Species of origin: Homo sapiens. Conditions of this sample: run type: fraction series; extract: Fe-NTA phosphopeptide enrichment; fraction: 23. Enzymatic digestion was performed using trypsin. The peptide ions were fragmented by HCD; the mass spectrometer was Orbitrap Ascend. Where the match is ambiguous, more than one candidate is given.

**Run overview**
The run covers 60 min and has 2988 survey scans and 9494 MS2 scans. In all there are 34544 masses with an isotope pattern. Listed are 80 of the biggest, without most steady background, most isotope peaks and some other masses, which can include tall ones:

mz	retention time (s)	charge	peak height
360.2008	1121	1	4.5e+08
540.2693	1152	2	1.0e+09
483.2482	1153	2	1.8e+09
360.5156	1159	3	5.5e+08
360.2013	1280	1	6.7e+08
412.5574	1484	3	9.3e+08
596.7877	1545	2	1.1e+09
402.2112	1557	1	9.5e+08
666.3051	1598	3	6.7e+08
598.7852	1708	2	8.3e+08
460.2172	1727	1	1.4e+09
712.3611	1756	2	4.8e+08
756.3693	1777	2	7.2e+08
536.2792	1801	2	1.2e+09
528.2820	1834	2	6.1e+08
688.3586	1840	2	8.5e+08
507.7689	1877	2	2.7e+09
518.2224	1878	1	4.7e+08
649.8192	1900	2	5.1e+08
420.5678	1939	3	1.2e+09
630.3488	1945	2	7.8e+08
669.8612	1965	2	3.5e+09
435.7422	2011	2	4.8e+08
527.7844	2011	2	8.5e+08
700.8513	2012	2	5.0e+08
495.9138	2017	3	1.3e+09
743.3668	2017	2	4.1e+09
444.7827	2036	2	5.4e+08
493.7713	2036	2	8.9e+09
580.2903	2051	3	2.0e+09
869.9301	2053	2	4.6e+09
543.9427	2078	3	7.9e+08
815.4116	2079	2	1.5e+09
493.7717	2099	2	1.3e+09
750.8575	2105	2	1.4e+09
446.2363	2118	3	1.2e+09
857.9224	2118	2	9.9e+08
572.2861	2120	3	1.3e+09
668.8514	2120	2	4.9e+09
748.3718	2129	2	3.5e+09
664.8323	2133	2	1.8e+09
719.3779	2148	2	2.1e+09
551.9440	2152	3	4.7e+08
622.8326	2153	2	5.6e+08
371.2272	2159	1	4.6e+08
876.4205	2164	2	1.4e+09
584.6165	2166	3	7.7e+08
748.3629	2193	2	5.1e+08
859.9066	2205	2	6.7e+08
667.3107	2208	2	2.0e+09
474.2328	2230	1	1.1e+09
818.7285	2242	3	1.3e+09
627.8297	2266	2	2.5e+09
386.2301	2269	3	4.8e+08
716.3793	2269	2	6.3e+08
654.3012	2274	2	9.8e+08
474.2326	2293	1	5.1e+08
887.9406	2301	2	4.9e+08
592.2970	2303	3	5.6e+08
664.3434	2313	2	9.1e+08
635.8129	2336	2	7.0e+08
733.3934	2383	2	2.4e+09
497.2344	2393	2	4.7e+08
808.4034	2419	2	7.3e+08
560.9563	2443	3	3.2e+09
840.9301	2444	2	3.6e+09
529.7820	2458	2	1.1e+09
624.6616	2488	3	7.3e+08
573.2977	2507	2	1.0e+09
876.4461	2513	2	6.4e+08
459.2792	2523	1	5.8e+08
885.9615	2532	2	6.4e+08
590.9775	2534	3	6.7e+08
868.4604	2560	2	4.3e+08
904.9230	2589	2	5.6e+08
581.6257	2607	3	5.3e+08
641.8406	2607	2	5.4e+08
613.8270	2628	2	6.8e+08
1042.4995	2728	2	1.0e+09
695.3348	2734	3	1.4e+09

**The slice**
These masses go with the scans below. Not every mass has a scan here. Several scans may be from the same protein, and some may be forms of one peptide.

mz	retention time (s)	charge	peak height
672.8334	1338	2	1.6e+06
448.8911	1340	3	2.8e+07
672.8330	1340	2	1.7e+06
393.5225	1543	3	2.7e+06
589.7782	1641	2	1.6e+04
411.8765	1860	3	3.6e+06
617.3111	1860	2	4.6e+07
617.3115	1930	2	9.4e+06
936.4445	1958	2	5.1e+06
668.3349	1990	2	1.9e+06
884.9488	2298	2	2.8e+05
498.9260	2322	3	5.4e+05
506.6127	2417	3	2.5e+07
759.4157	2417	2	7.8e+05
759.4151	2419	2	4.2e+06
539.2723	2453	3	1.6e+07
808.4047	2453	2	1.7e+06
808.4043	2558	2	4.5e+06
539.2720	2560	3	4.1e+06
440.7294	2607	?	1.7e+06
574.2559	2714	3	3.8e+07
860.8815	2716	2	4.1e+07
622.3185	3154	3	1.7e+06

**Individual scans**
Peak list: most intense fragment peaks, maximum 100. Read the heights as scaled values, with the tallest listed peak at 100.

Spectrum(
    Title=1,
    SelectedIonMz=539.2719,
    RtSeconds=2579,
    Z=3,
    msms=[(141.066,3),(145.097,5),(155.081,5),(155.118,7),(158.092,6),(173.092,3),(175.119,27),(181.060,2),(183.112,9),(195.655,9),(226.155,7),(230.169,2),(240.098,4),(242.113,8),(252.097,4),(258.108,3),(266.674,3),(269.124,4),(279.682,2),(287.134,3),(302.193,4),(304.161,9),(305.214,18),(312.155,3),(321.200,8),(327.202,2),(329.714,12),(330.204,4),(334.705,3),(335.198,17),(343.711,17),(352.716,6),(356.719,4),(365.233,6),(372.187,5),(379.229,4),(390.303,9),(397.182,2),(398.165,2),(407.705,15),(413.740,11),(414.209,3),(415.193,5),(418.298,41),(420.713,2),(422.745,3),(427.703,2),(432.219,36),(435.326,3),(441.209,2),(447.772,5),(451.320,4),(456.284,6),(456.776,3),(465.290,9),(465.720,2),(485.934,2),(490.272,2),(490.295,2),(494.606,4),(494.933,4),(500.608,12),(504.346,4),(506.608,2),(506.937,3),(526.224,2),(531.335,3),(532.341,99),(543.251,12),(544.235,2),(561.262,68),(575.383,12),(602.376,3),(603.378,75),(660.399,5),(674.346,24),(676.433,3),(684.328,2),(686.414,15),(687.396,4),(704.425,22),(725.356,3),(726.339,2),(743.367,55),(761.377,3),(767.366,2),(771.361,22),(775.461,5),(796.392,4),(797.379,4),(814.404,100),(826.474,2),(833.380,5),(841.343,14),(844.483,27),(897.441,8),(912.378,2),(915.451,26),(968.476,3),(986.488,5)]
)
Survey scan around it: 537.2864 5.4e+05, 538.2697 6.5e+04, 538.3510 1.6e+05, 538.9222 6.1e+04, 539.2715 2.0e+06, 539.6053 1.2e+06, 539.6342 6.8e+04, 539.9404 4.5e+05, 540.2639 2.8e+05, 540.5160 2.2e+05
Candidate: [TMTpro]-LNATAS[Phospho]LEQER
Confidence in the match: very high, 99%
Ion assignments:
175.119,y1 +R
304.161,y2 +E
432.219,y3 +Q
561.262,y4 +E
674.346,y5 +L
841.343,y6 +S[Phospho]
912.378,y7 +A
418.298,b1 +[TMTpro]-L
532.341,b2 +N
603.378,b3 +A
704.425,b4 +T
775.461,b5 +A
158.092,y1-NH3
287.134,y2-NH3
414.209,y3-H2O
415.193,y3-NH3
543.251,y4-H2O
544.235,y4-NH3
743.367,y6-H3PO4
372.187,y6-H3PO4++
814.404,y7-H3PO4
407.705,y7-H3PO4++
915.451,y8-H3PO4
986.488,y9-H3PO4
686.414,b4-H2O
687.396,b4-NH3
844.483,b6-H3PO4
390.303,a1
504.346,a2
575.383,a3
676.433,a4
506.608,p-H3PO4+++
145.097,AT-CO internal
155.081,AT-H2O internal
173.092,AT internal
240.098,EQ-H2O internal
258.108,EQ internal
305.214,cleaved tag

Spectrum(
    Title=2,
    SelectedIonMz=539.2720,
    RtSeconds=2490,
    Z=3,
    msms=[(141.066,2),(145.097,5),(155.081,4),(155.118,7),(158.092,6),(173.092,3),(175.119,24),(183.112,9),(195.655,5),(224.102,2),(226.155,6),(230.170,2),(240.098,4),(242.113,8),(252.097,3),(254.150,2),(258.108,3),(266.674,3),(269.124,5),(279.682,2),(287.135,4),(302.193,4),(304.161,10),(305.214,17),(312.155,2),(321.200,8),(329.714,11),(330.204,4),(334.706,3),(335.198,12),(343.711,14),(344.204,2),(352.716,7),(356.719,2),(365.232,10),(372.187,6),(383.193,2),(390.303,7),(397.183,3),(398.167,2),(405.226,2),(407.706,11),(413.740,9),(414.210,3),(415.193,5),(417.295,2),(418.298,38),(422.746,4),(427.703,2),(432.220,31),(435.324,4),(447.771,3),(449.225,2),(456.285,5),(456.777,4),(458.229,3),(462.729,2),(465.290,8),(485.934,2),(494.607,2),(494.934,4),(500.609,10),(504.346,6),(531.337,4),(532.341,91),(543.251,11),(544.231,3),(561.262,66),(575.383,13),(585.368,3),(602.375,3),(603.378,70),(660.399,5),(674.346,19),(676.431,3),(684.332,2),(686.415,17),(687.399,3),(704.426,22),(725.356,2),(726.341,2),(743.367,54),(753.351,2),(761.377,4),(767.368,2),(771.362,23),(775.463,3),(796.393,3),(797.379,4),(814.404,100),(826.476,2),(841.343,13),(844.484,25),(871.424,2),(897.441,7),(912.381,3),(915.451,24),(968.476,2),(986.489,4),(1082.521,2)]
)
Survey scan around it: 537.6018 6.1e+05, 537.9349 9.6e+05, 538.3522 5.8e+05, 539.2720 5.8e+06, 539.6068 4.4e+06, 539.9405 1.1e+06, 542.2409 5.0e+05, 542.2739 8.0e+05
The same precursor as scan 1. Recurring here: that scan's b5, y1, y2, y3, y4, y5, y6 and y7.
Candidate: [TMTpro]-LNATAS[Phospho]LEQER
Confidence in the match: very high, 99%
Ion assignments:
175.119,y1 +R
304.161,y2 +E
432.220,y3 +Q
561.262,y4 +E
674.346,y5 +L
841.343,y6 +S[Phospho]
912.381,y7 +A
418.298,b1 +[TMTpro]-L
532.341,b2 +N
603.378,b3 +A
704.426,b4 +T
775.463,b5 +A
158.092,y1-NH3
287.135,y2-NH3
414.210,y3-H2O
415.193,y3-NH3
543.251,y4-H2O
544.231,y4-NH3
743.367,y6-H3PO4
372.187,y6-H3PO4++
814.404,y7-H3PO4
407.706,y7-H3PO4++
915.451,y8-H3PO4
458.229,y8-H3PO4++
986.489,y9-H3PO4
585.368,b3-H2O
686.415,b4-H2O
687.399,b4-NH3
844.484,b6-H3PO4
390.303,a1
504.346,a2
575.383,a3
676.431,a4
145.097,AT-CO internal
155.081,AT-H2O internal
173.092,AT internal
240.098,EQ-H2O internal
258.108,EQ internal
305.214,cleaved tag

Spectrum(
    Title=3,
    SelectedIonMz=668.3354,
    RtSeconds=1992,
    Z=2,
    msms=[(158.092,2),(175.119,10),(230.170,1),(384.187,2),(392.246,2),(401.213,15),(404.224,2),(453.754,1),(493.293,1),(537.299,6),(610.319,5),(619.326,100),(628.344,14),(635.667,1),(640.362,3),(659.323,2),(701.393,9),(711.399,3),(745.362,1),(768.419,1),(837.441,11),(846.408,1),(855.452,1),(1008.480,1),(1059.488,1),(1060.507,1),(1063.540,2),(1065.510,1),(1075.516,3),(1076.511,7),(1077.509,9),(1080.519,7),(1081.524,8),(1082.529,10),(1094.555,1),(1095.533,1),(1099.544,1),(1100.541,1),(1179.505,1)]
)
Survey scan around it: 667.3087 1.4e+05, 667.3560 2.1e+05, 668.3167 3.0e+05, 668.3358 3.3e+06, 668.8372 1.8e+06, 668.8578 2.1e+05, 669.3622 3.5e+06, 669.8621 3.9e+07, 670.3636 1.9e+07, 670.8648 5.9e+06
Candidate: [TMTpro]-YS[Phospho]PTVQTR
Confidence in the match: high, 90%
Ion assignments:
175.119,y1 +R
404.224,y3 +QT
701.393,y6 +PTV
1060.507,b6
158.092,y1-NH3
537.299,b2-H3PO4
659.323,p-H2O++

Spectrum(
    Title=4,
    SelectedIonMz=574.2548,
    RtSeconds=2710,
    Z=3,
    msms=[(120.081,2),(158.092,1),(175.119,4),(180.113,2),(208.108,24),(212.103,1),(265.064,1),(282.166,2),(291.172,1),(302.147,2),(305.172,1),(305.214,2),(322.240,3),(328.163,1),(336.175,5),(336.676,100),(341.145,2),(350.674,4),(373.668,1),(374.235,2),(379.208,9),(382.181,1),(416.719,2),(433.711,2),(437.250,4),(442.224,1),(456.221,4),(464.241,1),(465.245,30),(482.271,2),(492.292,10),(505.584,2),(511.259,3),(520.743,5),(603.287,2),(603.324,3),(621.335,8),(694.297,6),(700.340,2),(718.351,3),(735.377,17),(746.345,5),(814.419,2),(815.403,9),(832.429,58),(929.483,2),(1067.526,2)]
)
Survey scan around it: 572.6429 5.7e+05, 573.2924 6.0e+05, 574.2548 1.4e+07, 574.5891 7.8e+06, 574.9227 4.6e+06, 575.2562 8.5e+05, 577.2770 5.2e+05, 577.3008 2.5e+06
Candidate: [TMTpro]-C[Carbamidomethyl]C[Carbamidomethyl]S[Phospho]PPNELGFR
Confidence in the match: very high, 99%
Ion assignments:
175.119,y1 +R
379.208,y3 +GF
492.292,y4 +L
621.335,y5 +E
735.377,y6 +N
832.429,y7 +P
416.719,y7++
929.483,y8 +P
465.245,b1 +[TMTpro]-C[Carbamidomethyl]
158.092,y1-NH3
603.324,y5-H2O
718.351,y6-NH3
814.419,y7-H2O
815.403,y7-NH3
694.297,b3-H3PO4
437.250,a1
212.103,PN internal
341.145,PNE internal
120.081,immonium F
305.214,cleaved tag

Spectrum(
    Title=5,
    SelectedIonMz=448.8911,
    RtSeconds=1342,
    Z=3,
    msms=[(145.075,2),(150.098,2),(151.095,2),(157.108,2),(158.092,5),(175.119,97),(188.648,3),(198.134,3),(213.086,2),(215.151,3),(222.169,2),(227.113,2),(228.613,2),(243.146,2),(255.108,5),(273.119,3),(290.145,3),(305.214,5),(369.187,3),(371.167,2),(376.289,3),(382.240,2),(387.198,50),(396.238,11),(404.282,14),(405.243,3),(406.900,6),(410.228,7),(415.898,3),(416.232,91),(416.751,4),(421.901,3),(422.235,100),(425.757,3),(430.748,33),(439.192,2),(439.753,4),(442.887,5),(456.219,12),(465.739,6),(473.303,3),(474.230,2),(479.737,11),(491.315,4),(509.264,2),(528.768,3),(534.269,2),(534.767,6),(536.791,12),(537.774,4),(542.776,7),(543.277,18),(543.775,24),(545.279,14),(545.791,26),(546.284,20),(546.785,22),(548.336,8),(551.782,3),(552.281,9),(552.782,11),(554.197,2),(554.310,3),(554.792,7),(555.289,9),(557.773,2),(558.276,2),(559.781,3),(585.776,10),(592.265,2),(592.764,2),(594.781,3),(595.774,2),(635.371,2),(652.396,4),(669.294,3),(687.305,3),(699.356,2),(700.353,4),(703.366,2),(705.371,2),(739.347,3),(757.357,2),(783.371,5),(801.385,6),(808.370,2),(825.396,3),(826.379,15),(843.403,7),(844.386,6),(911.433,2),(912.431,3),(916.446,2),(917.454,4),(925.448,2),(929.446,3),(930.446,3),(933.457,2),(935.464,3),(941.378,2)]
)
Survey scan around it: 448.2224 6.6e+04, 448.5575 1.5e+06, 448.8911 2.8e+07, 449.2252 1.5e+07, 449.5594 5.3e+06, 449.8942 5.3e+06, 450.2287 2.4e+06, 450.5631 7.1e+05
Candidate: [TMTpro]-VSGSRS[Phospho]PDR
Confidence in the match: very high, 99%
Ion assignments:
175.119,y1 +R
290.145,y2 +D
387.198,y3 +P
554.197,y4 +S[Phospho]
941.378,y8
404.282,b1 +[TMTpro]-V
491.315,b2 +S
548.336,b3 +G
635.371,b4 +S
396.238,b5++ +R
479.737,b6++ +S[Phospho]
585.776,b8++ +PD
157.108,y1-H2O
158.092,y1-NH3
273.119,y2-NH3
369.187,y3-H2O
456.219,y4-H3PO4
228.613,y4-H3PO4++
699.356,y6-H3PO4
843.403,y8-H3PO4
473.303,b2-H2O
430.748,b6-H3PO4++
536.791,b8-H3PO4++
376.289,a1
416.232,p-H3PO4+++
442.887,p-H2O+++
213.086,PD internal
305.214,cleaved tag

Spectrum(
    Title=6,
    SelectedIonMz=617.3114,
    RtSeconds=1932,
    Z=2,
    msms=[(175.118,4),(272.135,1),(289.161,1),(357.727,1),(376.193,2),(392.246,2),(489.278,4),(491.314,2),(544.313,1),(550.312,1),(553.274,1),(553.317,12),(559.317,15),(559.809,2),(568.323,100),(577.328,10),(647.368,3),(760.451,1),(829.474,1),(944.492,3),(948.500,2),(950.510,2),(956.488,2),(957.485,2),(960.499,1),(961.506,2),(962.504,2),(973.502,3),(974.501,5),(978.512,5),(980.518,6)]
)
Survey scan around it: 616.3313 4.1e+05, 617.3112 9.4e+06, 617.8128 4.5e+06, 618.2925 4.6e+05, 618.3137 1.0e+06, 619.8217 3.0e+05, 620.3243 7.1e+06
Candidate: [TMTpro]-SVSS[Phospho]LSNR
Confidence in the match: low, 50%
Could also be: [TMTpro]-SVS[Phospho]SLSNR - low, 50%
Too few site-determining ions to place the modification firmly.
Ion assignments under the best match:
175.118,y1 +R
289.161,y2 +N
376.193,y3 +S
489.278,y4 +L
392.246,b1 +[TMTpro]-S
491.314,b2 +V
272.135,y2-NH3
647.368,b4-H3PO4
760.451,b5-H3PO4
568.323,p-H3PO4++

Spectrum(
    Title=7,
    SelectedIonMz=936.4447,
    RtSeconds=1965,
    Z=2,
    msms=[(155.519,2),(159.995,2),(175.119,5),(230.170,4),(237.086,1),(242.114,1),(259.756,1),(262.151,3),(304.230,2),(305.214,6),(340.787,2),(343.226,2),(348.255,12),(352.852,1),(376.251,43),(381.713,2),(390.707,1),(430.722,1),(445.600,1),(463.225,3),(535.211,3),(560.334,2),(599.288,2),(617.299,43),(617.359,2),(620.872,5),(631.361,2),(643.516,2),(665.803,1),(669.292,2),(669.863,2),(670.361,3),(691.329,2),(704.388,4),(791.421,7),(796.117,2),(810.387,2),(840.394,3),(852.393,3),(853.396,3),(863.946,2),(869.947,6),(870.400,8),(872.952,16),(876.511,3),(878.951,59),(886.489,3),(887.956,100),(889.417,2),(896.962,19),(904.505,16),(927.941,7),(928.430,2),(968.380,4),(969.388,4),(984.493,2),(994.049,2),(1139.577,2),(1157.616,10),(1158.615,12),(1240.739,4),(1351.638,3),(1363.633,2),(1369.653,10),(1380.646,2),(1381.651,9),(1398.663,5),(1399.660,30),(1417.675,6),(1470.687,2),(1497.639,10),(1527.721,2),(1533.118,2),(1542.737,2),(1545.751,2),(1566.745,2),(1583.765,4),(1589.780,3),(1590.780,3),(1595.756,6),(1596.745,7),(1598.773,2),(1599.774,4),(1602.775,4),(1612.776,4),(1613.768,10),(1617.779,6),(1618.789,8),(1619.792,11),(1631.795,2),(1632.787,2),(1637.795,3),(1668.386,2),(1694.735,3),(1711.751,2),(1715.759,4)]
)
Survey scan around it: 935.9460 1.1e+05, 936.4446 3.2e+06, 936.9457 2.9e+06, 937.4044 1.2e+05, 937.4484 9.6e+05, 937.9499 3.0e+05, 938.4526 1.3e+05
Candidate: [TMTpro]-APSGSSLPSS[Phospho]PGSNSR
Confidence in the match: high, 90%
Could also be: [TMTpro]-APSGSSLPS[Phospho]SPGSNSR - very low, 5%
Too few site-determining ions to place the modification firmly.
Ion assignments under the best match:
175.119,y1 +R
262.151,y2 +S
463.225,y4 +SN
617.299,y6 +PG
968.380,y9 +PSS[Phospho]
376.251,b1 +[TMTpro]-A
560.334,b3 +PS
617.359,b4 +G
704.388,b5 +S
791.421,b6 +S
904.505,b7 +L
599.288,y6-H2O
870.400,y9-H3PO4
1398.663,y15-H3PO4
886.489,b7-H2O
1157.616,b10-H3PO4
348.255,a1
876.511,a7
242.114,PSG internal
305.214,cleaved tag
969.388,y9 iso1
1158.615,b10-H3PO4 iso1

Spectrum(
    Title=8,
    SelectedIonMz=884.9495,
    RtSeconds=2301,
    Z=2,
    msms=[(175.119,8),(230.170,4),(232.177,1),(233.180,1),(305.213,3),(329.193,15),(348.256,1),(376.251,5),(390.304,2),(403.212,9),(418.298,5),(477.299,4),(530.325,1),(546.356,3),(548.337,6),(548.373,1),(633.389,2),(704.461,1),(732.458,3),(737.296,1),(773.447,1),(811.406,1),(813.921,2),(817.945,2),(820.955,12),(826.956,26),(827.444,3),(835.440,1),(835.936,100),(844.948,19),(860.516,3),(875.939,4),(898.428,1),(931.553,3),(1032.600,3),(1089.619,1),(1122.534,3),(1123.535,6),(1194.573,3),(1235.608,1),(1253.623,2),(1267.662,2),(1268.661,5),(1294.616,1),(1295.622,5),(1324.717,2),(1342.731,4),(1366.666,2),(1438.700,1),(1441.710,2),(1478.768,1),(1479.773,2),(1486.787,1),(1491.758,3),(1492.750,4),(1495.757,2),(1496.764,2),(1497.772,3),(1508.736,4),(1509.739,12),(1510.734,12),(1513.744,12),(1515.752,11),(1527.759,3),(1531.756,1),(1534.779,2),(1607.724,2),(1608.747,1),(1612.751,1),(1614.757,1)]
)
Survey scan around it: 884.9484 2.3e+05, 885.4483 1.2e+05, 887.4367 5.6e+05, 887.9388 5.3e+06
Candidate: [TMTpro]-LQSVQATGPSS[Phospho]PGR
Confidence in the match: high, 90%
Could also be: [TMTpro]-LQSVQATGPS[Phospho]SPGR - very low, 10%
Too few site-determining ions to place the modification firmly.
Ion assignments under the best match:
175.119,y1 +R
329.193,y3 +PG
737.296,y7
418.298,b1 +[TMTpro]-L
546.356,b2 +Q
633.389,b3 +S
732.458,b4 +V
860.516,b5 +Q
931.553,b6 +A
1032.600,b7 +T
1089.619,b8 +G
811.406,y9-H3PO4
1253.623,y13-H3PO4
1342.731,b11-H3PO4
390.304,a1
704.461,a4
875.939,p-H2O++
305.213,cleaved tag

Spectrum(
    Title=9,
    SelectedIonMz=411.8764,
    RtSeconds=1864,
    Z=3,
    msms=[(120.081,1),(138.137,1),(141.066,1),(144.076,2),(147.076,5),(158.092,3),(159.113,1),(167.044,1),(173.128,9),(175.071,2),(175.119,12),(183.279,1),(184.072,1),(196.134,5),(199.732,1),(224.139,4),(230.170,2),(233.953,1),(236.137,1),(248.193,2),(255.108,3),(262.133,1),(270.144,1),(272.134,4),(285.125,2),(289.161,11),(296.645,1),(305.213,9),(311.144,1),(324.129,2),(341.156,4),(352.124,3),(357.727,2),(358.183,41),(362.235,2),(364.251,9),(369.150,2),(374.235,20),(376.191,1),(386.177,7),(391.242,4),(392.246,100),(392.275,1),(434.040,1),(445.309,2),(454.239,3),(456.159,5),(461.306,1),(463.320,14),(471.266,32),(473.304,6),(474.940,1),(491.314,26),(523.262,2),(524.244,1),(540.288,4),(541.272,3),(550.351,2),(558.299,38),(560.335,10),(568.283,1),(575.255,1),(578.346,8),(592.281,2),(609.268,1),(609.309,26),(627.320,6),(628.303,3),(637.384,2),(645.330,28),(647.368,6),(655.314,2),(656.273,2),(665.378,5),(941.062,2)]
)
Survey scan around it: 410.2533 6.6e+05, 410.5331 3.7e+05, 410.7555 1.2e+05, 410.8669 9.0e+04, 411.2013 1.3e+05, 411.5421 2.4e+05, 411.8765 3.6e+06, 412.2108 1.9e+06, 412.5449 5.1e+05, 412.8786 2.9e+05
Candidate: [TMTpro]-SVSSLS[Phospho]NR
Confidence in the match: very high, 99%
Ion assignments:
175.119,y1 +R
289.161,y2 +N
456.159,y3 +S[Phospho]
285.125,y4++ +L
656.273,y5 +S
392.246,b1 +[TMTpro]-S
491.314,b2 +V
578.346,b3 +S
665.378,b4 +S
158.092,y1-NH3
272.134,y2-NH3
358.183,y3-H3PO4
471.266,y4-H3PO4
236.137,y4-H3PO4++
558.299,y5-H3PO4
645.330,y6-H3PO4
473.304,b2-H2O
560.335,b3-H2O
647.368,b4-H2O
364.251,a1
463.320,a2
550.351,a3
637.384,a4
147.076,SS-CO internal
175.071,SS internal
305.213,cleaved tag

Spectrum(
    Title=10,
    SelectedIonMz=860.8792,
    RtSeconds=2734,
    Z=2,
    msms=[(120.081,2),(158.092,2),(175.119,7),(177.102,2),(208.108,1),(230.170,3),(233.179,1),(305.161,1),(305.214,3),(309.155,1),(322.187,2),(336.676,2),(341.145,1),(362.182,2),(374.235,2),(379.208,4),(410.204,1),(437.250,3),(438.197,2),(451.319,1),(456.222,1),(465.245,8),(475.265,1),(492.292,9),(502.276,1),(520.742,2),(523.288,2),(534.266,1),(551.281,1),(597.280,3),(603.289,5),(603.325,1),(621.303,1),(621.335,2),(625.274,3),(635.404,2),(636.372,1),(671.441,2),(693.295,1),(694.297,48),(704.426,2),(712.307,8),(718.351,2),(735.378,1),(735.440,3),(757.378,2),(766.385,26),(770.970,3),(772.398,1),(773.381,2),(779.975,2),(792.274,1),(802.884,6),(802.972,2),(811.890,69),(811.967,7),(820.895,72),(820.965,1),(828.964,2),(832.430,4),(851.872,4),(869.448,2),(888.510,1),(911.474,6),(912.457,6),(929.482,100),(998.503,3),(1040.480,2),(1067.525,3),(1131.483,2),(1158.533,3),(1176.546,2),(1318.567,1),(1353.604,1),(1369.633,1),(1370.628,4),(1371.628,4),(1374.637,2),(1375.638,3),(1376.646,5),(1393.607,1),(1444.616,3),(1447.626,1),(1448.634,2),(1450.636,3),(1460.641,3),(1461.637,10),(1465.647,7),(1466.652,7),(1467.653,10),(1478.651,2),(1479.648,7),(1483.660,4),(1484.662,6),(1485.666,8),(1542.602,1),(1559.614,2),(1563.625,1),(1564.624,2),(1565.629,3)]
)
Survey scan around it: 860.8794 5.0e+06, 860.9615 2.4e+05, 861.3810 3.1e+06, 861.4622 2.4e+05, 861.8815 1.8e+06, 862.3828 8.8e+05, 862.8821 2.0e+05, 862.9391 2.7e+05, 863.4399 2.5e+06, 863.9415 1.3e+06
Same neutral mass as scan 4, at another charge and at about the same time. The peaks in common include that scan's b1, y1, y3, y4, y5, y6, y7 and y8.
Candidate: [TMTpro]-C[Carbamidomethyl]C[Carbamidomethyl]S[Phospho]PPNELGFR
Confidence in the match: very high, 99%
Ion assignments:
175.119,y1 +R
322.187,y2 +F
379.208,y3 +G
492.292,y4 +L
621.335,y5 +E
735.378,y6 +N
832.430,y7 +P
929.482,y8 +P
465.245,b1 +[TMTpro]-C[Carbamidomethyl]
625.274,b2 +C[Carbamidomethyl]
792.274,b3 +S[Phospho]
158.092,y1-NH3
305.161,y2-NH3
362.182,y3-NH3
475.265,y4-NH3
603.325,y5-H2O
718.351,y6-NH3
911.474,y8-H2O
912.457,y8-NH3
998.503,y9-H3PO4
1158.533,y10-H3PO4
694.297,b3-H3PO4
1131.483,b7-H3PO4
437.250,a1
597.280,a2
811.890,p-H3PO4++
851.872,p-H2O++
309.155,PPN internal
341.145,PNE internal
438.197,PPNE internal
551.281,PPNEL internal
120.081,immonium F
305.214,cleaved tag

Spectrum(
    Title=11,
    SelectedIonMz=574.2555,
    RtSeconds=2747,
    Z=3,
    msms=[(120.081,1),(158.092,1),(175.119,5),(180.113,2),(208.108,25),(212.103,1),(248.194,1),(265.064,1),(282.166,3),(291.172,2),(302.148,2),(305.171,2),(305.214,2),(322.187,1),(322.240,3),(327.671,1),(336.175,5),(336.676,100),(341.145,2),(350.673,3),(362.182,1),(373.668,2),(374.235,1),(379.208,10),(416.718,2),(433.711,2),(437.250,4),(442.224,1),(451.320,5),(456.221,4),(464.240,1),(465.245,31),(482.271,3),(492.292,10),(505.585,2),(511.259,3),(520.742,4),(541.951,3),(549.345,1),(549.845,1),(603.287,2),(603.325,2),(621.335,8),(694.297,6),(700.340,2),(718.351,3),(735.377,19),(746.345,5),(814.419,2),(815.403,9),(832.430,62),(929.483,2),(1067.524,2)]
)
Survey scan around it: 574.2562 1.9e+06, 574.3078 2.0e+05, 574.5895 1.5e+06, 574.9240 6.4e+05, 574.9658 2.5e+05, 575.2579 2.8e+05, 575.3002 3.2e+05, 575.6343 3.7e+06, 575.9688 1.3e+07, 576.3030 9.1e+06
The same neutral mass as scan 10, at another charge and at about the same time. The peaks in common include scan 10's y1, y2, y3, y4, y5, y6, y7 and y8.
Candidate: [TMTpro]-C[Carbamidomethyl]C[Carbamidomethyl]S[Phospho]PPNELGFR
Confidence in the match: very high, 99%
Ion assignments:
175.119,y1 +R
322.187,y2 +F
379.208,y3 +G
492.292,y4 +L
621.335,y5 +E
735.377,y6 +N
832.430,y7 +P
416.718,y7++
929.483,y8 +P
465.245,b1 +[TMTpro]-C[Carbamidomethyl]
158.092,y1-NH3
362.182,y3-NH3
603.325,y5-H2O
718.351,y6-NH3
814.419,y7-H2O
815.403,y7-NH3
694.297,b3-H3PO4
437.250,a1
212.103,PN internal
341.145,PNE internal
120.081,immonium F
305.214,cleaved tag

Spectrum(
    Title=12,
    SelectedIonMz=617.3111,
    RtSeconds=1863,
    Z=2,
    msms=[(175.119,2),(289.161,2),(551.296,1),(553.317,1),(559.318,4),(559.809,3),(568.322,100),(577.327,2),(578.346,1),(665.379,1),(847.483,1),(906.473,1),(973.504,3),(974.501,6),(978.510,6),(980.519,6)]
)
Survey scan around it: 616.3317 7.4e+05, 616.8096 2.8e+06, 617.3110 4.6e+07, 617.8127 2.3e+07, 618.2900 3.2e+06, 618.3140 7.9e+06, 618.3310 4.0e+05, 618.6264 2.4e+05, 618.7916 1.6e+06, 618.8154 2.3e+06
The same neutral mass as scan 9, at another charge and at about the same time. Shared peaks include that scan's b3, b4, y1 and y2.
Candidate: [TMTpro]-SVSSLS[Phospho]NR
Confidence in the match: high, 95%
Ion assignments:
175.119,y1 +R
289.161,y2 +N
578.346,b3 +[TMTpro]-SVS
665.379,b4 +S
847.483,b6-H3PO4
568.322,p-H3PO4++

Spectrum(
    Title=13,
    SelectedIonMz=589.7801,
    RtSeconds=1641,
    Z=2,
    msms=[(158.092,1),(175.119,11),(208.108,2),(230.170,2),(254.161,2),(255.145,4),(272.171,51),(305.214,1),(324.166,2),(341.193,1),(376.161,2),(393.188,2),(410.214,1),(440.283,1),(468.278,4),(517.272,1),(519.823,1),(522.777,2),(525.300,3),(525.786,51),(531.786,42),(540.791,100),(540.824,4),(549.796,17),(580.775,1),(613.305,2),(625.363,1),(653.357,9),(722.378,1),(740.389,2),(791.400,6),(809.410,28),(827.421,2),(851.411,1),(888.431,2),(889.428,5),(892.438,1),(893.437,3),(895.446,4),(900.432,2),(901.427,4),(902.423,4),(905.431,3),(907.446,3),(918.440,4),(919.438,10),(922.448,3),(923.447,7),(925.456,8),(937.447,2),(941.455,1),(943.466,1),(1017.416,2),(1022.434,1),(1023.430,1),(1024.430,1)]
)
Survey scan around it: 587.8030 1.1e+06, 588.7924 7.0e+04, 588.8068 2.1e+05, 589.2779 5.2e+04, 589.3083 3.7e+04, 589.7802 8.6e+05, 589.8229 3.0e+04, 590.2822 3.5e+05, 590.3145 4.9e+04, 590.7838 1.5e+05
Candidate: [TMTpro]-YGQSS[Phospho]PR
Confidence in the match: very high, 99%
Ion assignments:
175.119,y1 +R
272.171,y2 +P
468.278,b1 +[TMTpro]-Y
525.300,b2 +G
653.357,b3 +Q
740.389,b4 +S
158.092,y1-NH3
254.161,y2-H2O
255.145,y2-NH3
341.193,y3-H3PO4
613.305,y6-H3PO4
722.378,b4-H2O
809.410,b5-H3PO4
440.283,a1
625.363,a3
540.791,p-H3PO4++
580.775,p-H2O++
305.214,cleaved tag

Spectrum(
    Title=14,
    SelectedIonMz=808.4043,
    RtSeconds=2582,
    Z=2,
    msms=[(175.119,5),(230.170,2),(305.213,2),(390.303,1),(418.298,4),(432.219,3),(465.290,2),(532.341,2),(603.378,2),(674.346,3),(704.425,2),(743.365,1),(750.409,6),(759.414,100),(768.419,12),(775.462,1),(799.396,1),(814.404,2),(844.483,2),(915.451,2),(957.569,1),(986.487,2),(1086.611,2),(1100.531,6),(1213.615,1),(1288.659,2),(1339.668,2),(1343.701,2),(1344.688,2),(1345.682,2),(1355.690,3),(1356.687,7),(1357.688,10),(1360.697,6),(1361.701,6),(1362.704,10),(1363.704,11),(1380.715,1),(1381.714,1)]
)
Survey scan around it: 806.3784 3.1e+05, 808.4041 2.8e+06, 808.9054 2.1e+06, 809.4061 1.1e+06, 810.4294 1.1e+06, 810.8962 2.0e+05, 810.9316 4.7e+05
The same neutral mass as scan 2, in a different charge state, but 2 min later. Recurring here: that scan's b1, b2, b3, b4, b5, y1, y3 and y5.
Candidate: [TMTpro]-LNATAS[Phospho]LEQER
Confidence in the match: very high, 99%
Ion assignments:
175.119,y1 +R
432.219,y3 +QE
674.346,y5 +LE
418.298,b1 +[TMTpro]-L
532.341,b2 +N
603.378,b3 +A
704.425,b4 +T
775.462,b5 +A
743.365,y6-H3PO4
814.404,y7-H3PO4
915.451,y8-H3PO4
986.487,y9-H3PO4
1100.531,y10-H3PO4
844.483,b6-H3PO4
957.569,b7-H3PO4
1086.611,b8-H3PO4
1343.701,b10-H3PO4
390.303,a1
759.414,p-H3PO4++
799.396,p-H2O++
305.213,cleaved tag

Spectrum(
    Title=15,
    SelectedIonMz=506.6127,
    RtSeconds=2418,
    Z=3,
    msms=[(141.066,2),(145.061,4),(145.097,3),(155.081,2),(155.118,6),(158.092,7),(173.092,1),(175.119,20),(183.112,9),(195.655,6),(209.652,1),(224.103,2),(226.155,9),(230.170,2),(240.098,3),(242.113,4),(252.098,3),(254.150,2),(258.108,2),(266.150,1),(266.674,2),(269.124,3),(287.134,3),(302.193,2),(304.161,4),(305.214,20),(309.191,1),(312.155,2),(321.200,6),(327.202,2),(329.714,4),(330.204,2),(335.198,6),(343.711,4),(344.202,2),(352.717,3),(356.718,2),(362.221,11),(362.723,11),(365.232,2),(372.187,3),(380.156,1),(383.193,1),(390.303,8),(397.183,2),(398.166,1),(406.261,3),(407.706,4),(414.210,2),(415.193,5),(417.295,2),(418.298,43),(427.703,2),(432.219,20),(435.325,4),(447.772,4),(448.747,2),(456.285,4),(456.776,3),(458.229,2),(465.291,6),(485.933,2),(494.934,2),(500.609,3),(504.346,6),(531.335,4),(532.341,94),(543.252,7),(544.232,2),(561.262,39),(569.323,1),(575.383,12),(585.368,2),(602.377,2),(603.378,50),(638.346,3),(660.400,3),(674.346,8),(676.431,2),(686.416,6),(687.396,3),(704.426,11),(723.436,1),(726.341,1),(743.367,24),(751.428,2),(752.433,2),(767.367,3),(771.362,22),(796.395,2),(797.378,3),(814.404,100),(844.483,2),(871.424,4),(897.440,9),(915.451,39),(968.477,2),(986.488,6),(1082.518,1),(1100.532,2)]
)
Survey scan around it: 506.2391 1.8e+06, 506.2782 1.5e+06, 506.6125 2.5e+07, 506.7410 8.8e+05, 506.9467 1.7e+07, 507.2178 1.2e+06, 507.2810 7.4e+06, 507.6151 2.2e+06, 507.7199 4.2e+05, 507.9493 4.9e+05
Compared with scan 1, this peptide measures about 97.98 Da lighter. Shared peaks include scan 1's b2, b3, b4, y1, y2, y3, y4 and y5. Moved by the same mass: that scan's y6 to 743.367, y7 to 814.404.
Candidate: [TMTpro]-LNATAS[Dehydrated]LEQER
Confidence in the match: high, 90%
Ion assignments:
175.119,y1 +R
304.161,y2 +E
432.219,y3 +Q
561.262,y4 +E
674.346,y5 +L
743.367,y6 +S[Dehydrated]
372.187,y6++
814.404,y7 +A
407.706,y7++
915.451,y8 +T
458.229,y8++
986.488,y9 +A
1100.532,y10 +N
418.298,b1 +[TMTpro]-L
532.341,b2 +N
603.378,b3 +A
704.426,b4 +T
844.483,b6 +AS[Dehydrated]
158.092,y1-NH3
287.134,y2-NH3
414.210,y3-H2O
415.193,y3-NH3
543.252,y4-H2O
544.232,y4-NH3
726.341,y6-NH3
796.395,y7-H2O
797.378,y7-NH3
897.440,y8-H2O
968.477,y9-H2O
1082.518,y10-H2O
585.368,b3-H2O
686.416,b4-H2O
687.396,b4-NH3
390.303,a1
504.346,a2
575.383,a3
676.431,a4
500.609,p-H2O+++
141.066,AS[Dehydrated] internal
145.097,AT-CO internal
155.081,AT-H2O internal
155.118,S[Dehydrated]L-CO internal
173.092,AT internal
183.112,S[Dehydrated]L internal
224.103,TAS[Dehydrated]-H2O internal
240.098,EQ-H2O internal
242.113,TAS[Dehydrated] internal
254.150,AS[Dehydrated]L internal
258.108,EQ internal
312.155,S[Dehydrated]LE internal
383.193,AS[Dehydrated]LE internal
305.214,cleaved tag

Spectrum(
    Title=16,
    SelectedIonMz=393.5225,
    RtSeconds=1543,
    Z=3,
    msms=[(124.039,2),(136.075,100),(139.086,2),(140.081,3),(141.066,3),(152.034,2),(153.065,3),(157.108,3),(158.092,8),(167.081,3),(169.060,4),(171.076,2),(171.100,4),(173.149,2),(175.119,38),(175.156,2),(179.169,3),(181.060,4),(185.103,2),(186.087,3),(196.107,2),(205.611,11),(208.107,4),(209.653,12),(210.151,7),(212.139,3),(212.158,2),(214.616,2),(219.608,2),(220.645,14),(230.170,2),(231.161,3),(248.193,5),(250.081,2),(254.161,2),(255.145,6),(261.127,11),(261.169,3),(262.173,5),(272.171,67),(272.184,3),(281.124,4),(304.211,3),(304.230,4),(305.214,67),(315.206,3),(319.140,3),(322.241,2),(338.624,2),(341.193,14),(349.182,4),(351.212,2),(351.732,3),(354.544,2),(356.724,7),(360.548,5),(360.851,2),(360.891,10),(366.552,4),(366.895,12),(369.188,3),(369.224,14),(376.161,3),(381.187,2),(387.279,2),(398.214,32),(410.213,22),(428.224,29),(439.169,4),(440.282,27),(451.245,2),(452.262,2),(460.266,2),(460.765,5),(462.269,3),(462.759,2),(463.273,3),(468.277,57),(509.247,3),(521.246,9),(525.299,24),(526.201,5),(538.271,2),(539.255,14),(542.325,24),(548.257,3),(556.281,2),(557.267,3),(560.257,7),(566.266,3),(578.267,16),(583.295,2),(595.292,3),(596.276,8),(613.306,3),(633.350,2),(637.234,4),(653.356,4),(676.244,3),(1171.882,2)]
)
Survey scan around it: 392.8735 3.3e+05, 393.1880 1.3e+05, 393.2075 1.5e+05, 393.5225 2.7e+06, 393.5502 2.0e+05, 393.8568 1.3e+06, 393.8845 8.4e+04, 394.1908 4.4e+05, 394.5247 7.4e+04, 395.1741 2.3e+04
The same neutral mass as scan 13, at another charge, but 2 min earlier. Shared peaks include scan 13's b1, b2, b3, y1 and y2.
Candidate: [TMTpro]-YGQSS[Phospho]PR
Confidence in the match: very high, 99%
Ion assignments:
175.119,y1 +R
272.171,y2 +P
439.169,y3 +S[Phospho]
526.201,y4 +S
468.277,b1 +[TMTpro]-Y
525.299,b2 +G
653.356,b3 +Q
157.108,y1-H2O
158.092,y1-NH3
254.161,y2-H2O
255.145,y2-NH3
341.193,y3-H3PO4
171.100,y3-H3PO4++
428.224,y4-H3PO4
214.616,y4-H3PO4++
556.281,y5-H3PO4
637.234,y5-NH3
613.306,y6-H3PO4
440.282,a1
186.087,GQ internal
136.075,immonium Y
305.214,cleaved tag

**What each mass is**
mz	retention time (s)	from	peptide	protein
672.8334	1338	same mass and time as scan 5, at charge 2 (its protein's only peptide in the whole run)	[TMTpro]-VSGSRS[Phospho]PDR	NKAP (rests on one peptide)
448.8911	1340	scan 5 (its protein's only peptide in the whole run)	[TMTpro]-VSGSRS[Phospho]PDR	NKAP (rests on one peptide)
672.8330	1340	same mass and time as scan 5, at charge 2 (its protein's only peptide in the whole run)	[TMTpro]-VSGSRS[Phospho]PDR	NKAP (rests on one peptide)
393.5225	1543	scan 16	[TMTpro]-YGQSS[Phospho]PR	NAV1
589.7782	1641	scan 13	[TMTpro]-YGQSS[Phospho]PR	NAV1
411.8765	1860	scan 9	[TMTpro]-SVSSLS[Phospho]NR	NAV1
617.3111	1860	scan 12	[TMTpro]-SVSSLS[Phospho]NR	NAV1
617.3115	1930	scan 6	[TMTpro]-SVSS[Phospho]LSNR (site uncertain)	NAV1
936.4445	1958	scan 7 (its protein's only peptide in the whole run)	[TMTpro]-APSGSSLPSS[Phospho]PGSNSR (site uncertain)	BTBD9 (rests on one peptide)
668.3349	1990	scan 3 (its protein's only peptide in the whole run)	[TMTpro]-YS[Phospho]PTVQTR	PPL (rests on one peptide)
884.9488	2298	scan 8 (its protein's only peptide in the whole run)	[TMTpro]-LQSVQATGPSS[Phospho]PGR (site uncertain)	MCC (rests on one peptide)
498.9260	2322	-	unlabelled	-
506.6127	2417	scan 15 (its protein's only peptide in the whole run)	[TMTpro]-LNATAS[Dehydrated]LEQER	WFS1 (rests on one peptide)
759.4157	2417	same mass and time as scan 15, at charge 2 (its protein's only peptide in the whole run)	[TMTpro]-LNATAS[Dehydrated]LEQER	WFS1 (rests on one peptide)
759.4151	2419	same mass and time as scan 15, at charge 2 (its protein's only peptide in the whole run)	[TMTpro]-LNATAS[Dehydrated]LEQER	WFS1 (rests on one peptide)
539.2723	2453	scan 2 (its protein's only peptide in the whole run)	[TMTpro]-LNATAS[Phospho]LEQER	WFS1 (rests on one peptide)
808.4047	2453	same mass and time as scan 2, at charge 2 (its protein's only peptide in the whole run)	[TMTpro]-LNATAS[Phospho]LEQER	WFS1 (rests on one peptide)
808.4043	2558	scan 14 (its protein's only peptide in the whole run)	[TMTpro]-LNATAS[Phospho]LEQER	WFS1 (rests on one peptide)
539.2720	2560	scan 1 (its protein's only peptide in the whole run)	[TMTpro]-LNATAS[Phospho]LEQER	WFS1 (rests on one peptide)
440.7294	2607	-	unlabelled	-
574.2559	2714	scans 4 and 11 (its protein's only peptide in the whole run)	[TMTpro]-C[Carbamidomethyl]C[Carbamidomethyl]S[Phospho]PPNELGFR	SETD2 (rests on one peptide)
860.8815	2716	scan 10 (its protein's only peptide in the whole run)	[TMTpro]-C[Carbamidomethyl]C[Carbamidomethyl]S[Phospho]PPNELGFR	SETD2 (rests on one peptide)
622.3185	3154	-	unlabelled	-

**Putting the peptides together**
- Scans 6, 9, 12, 13 and 16: 2 peptides of Neuron navigator 1 (NAV1, Q8NEY1). These scans cover residues 303-310 and 318-324 of its 1877 residues.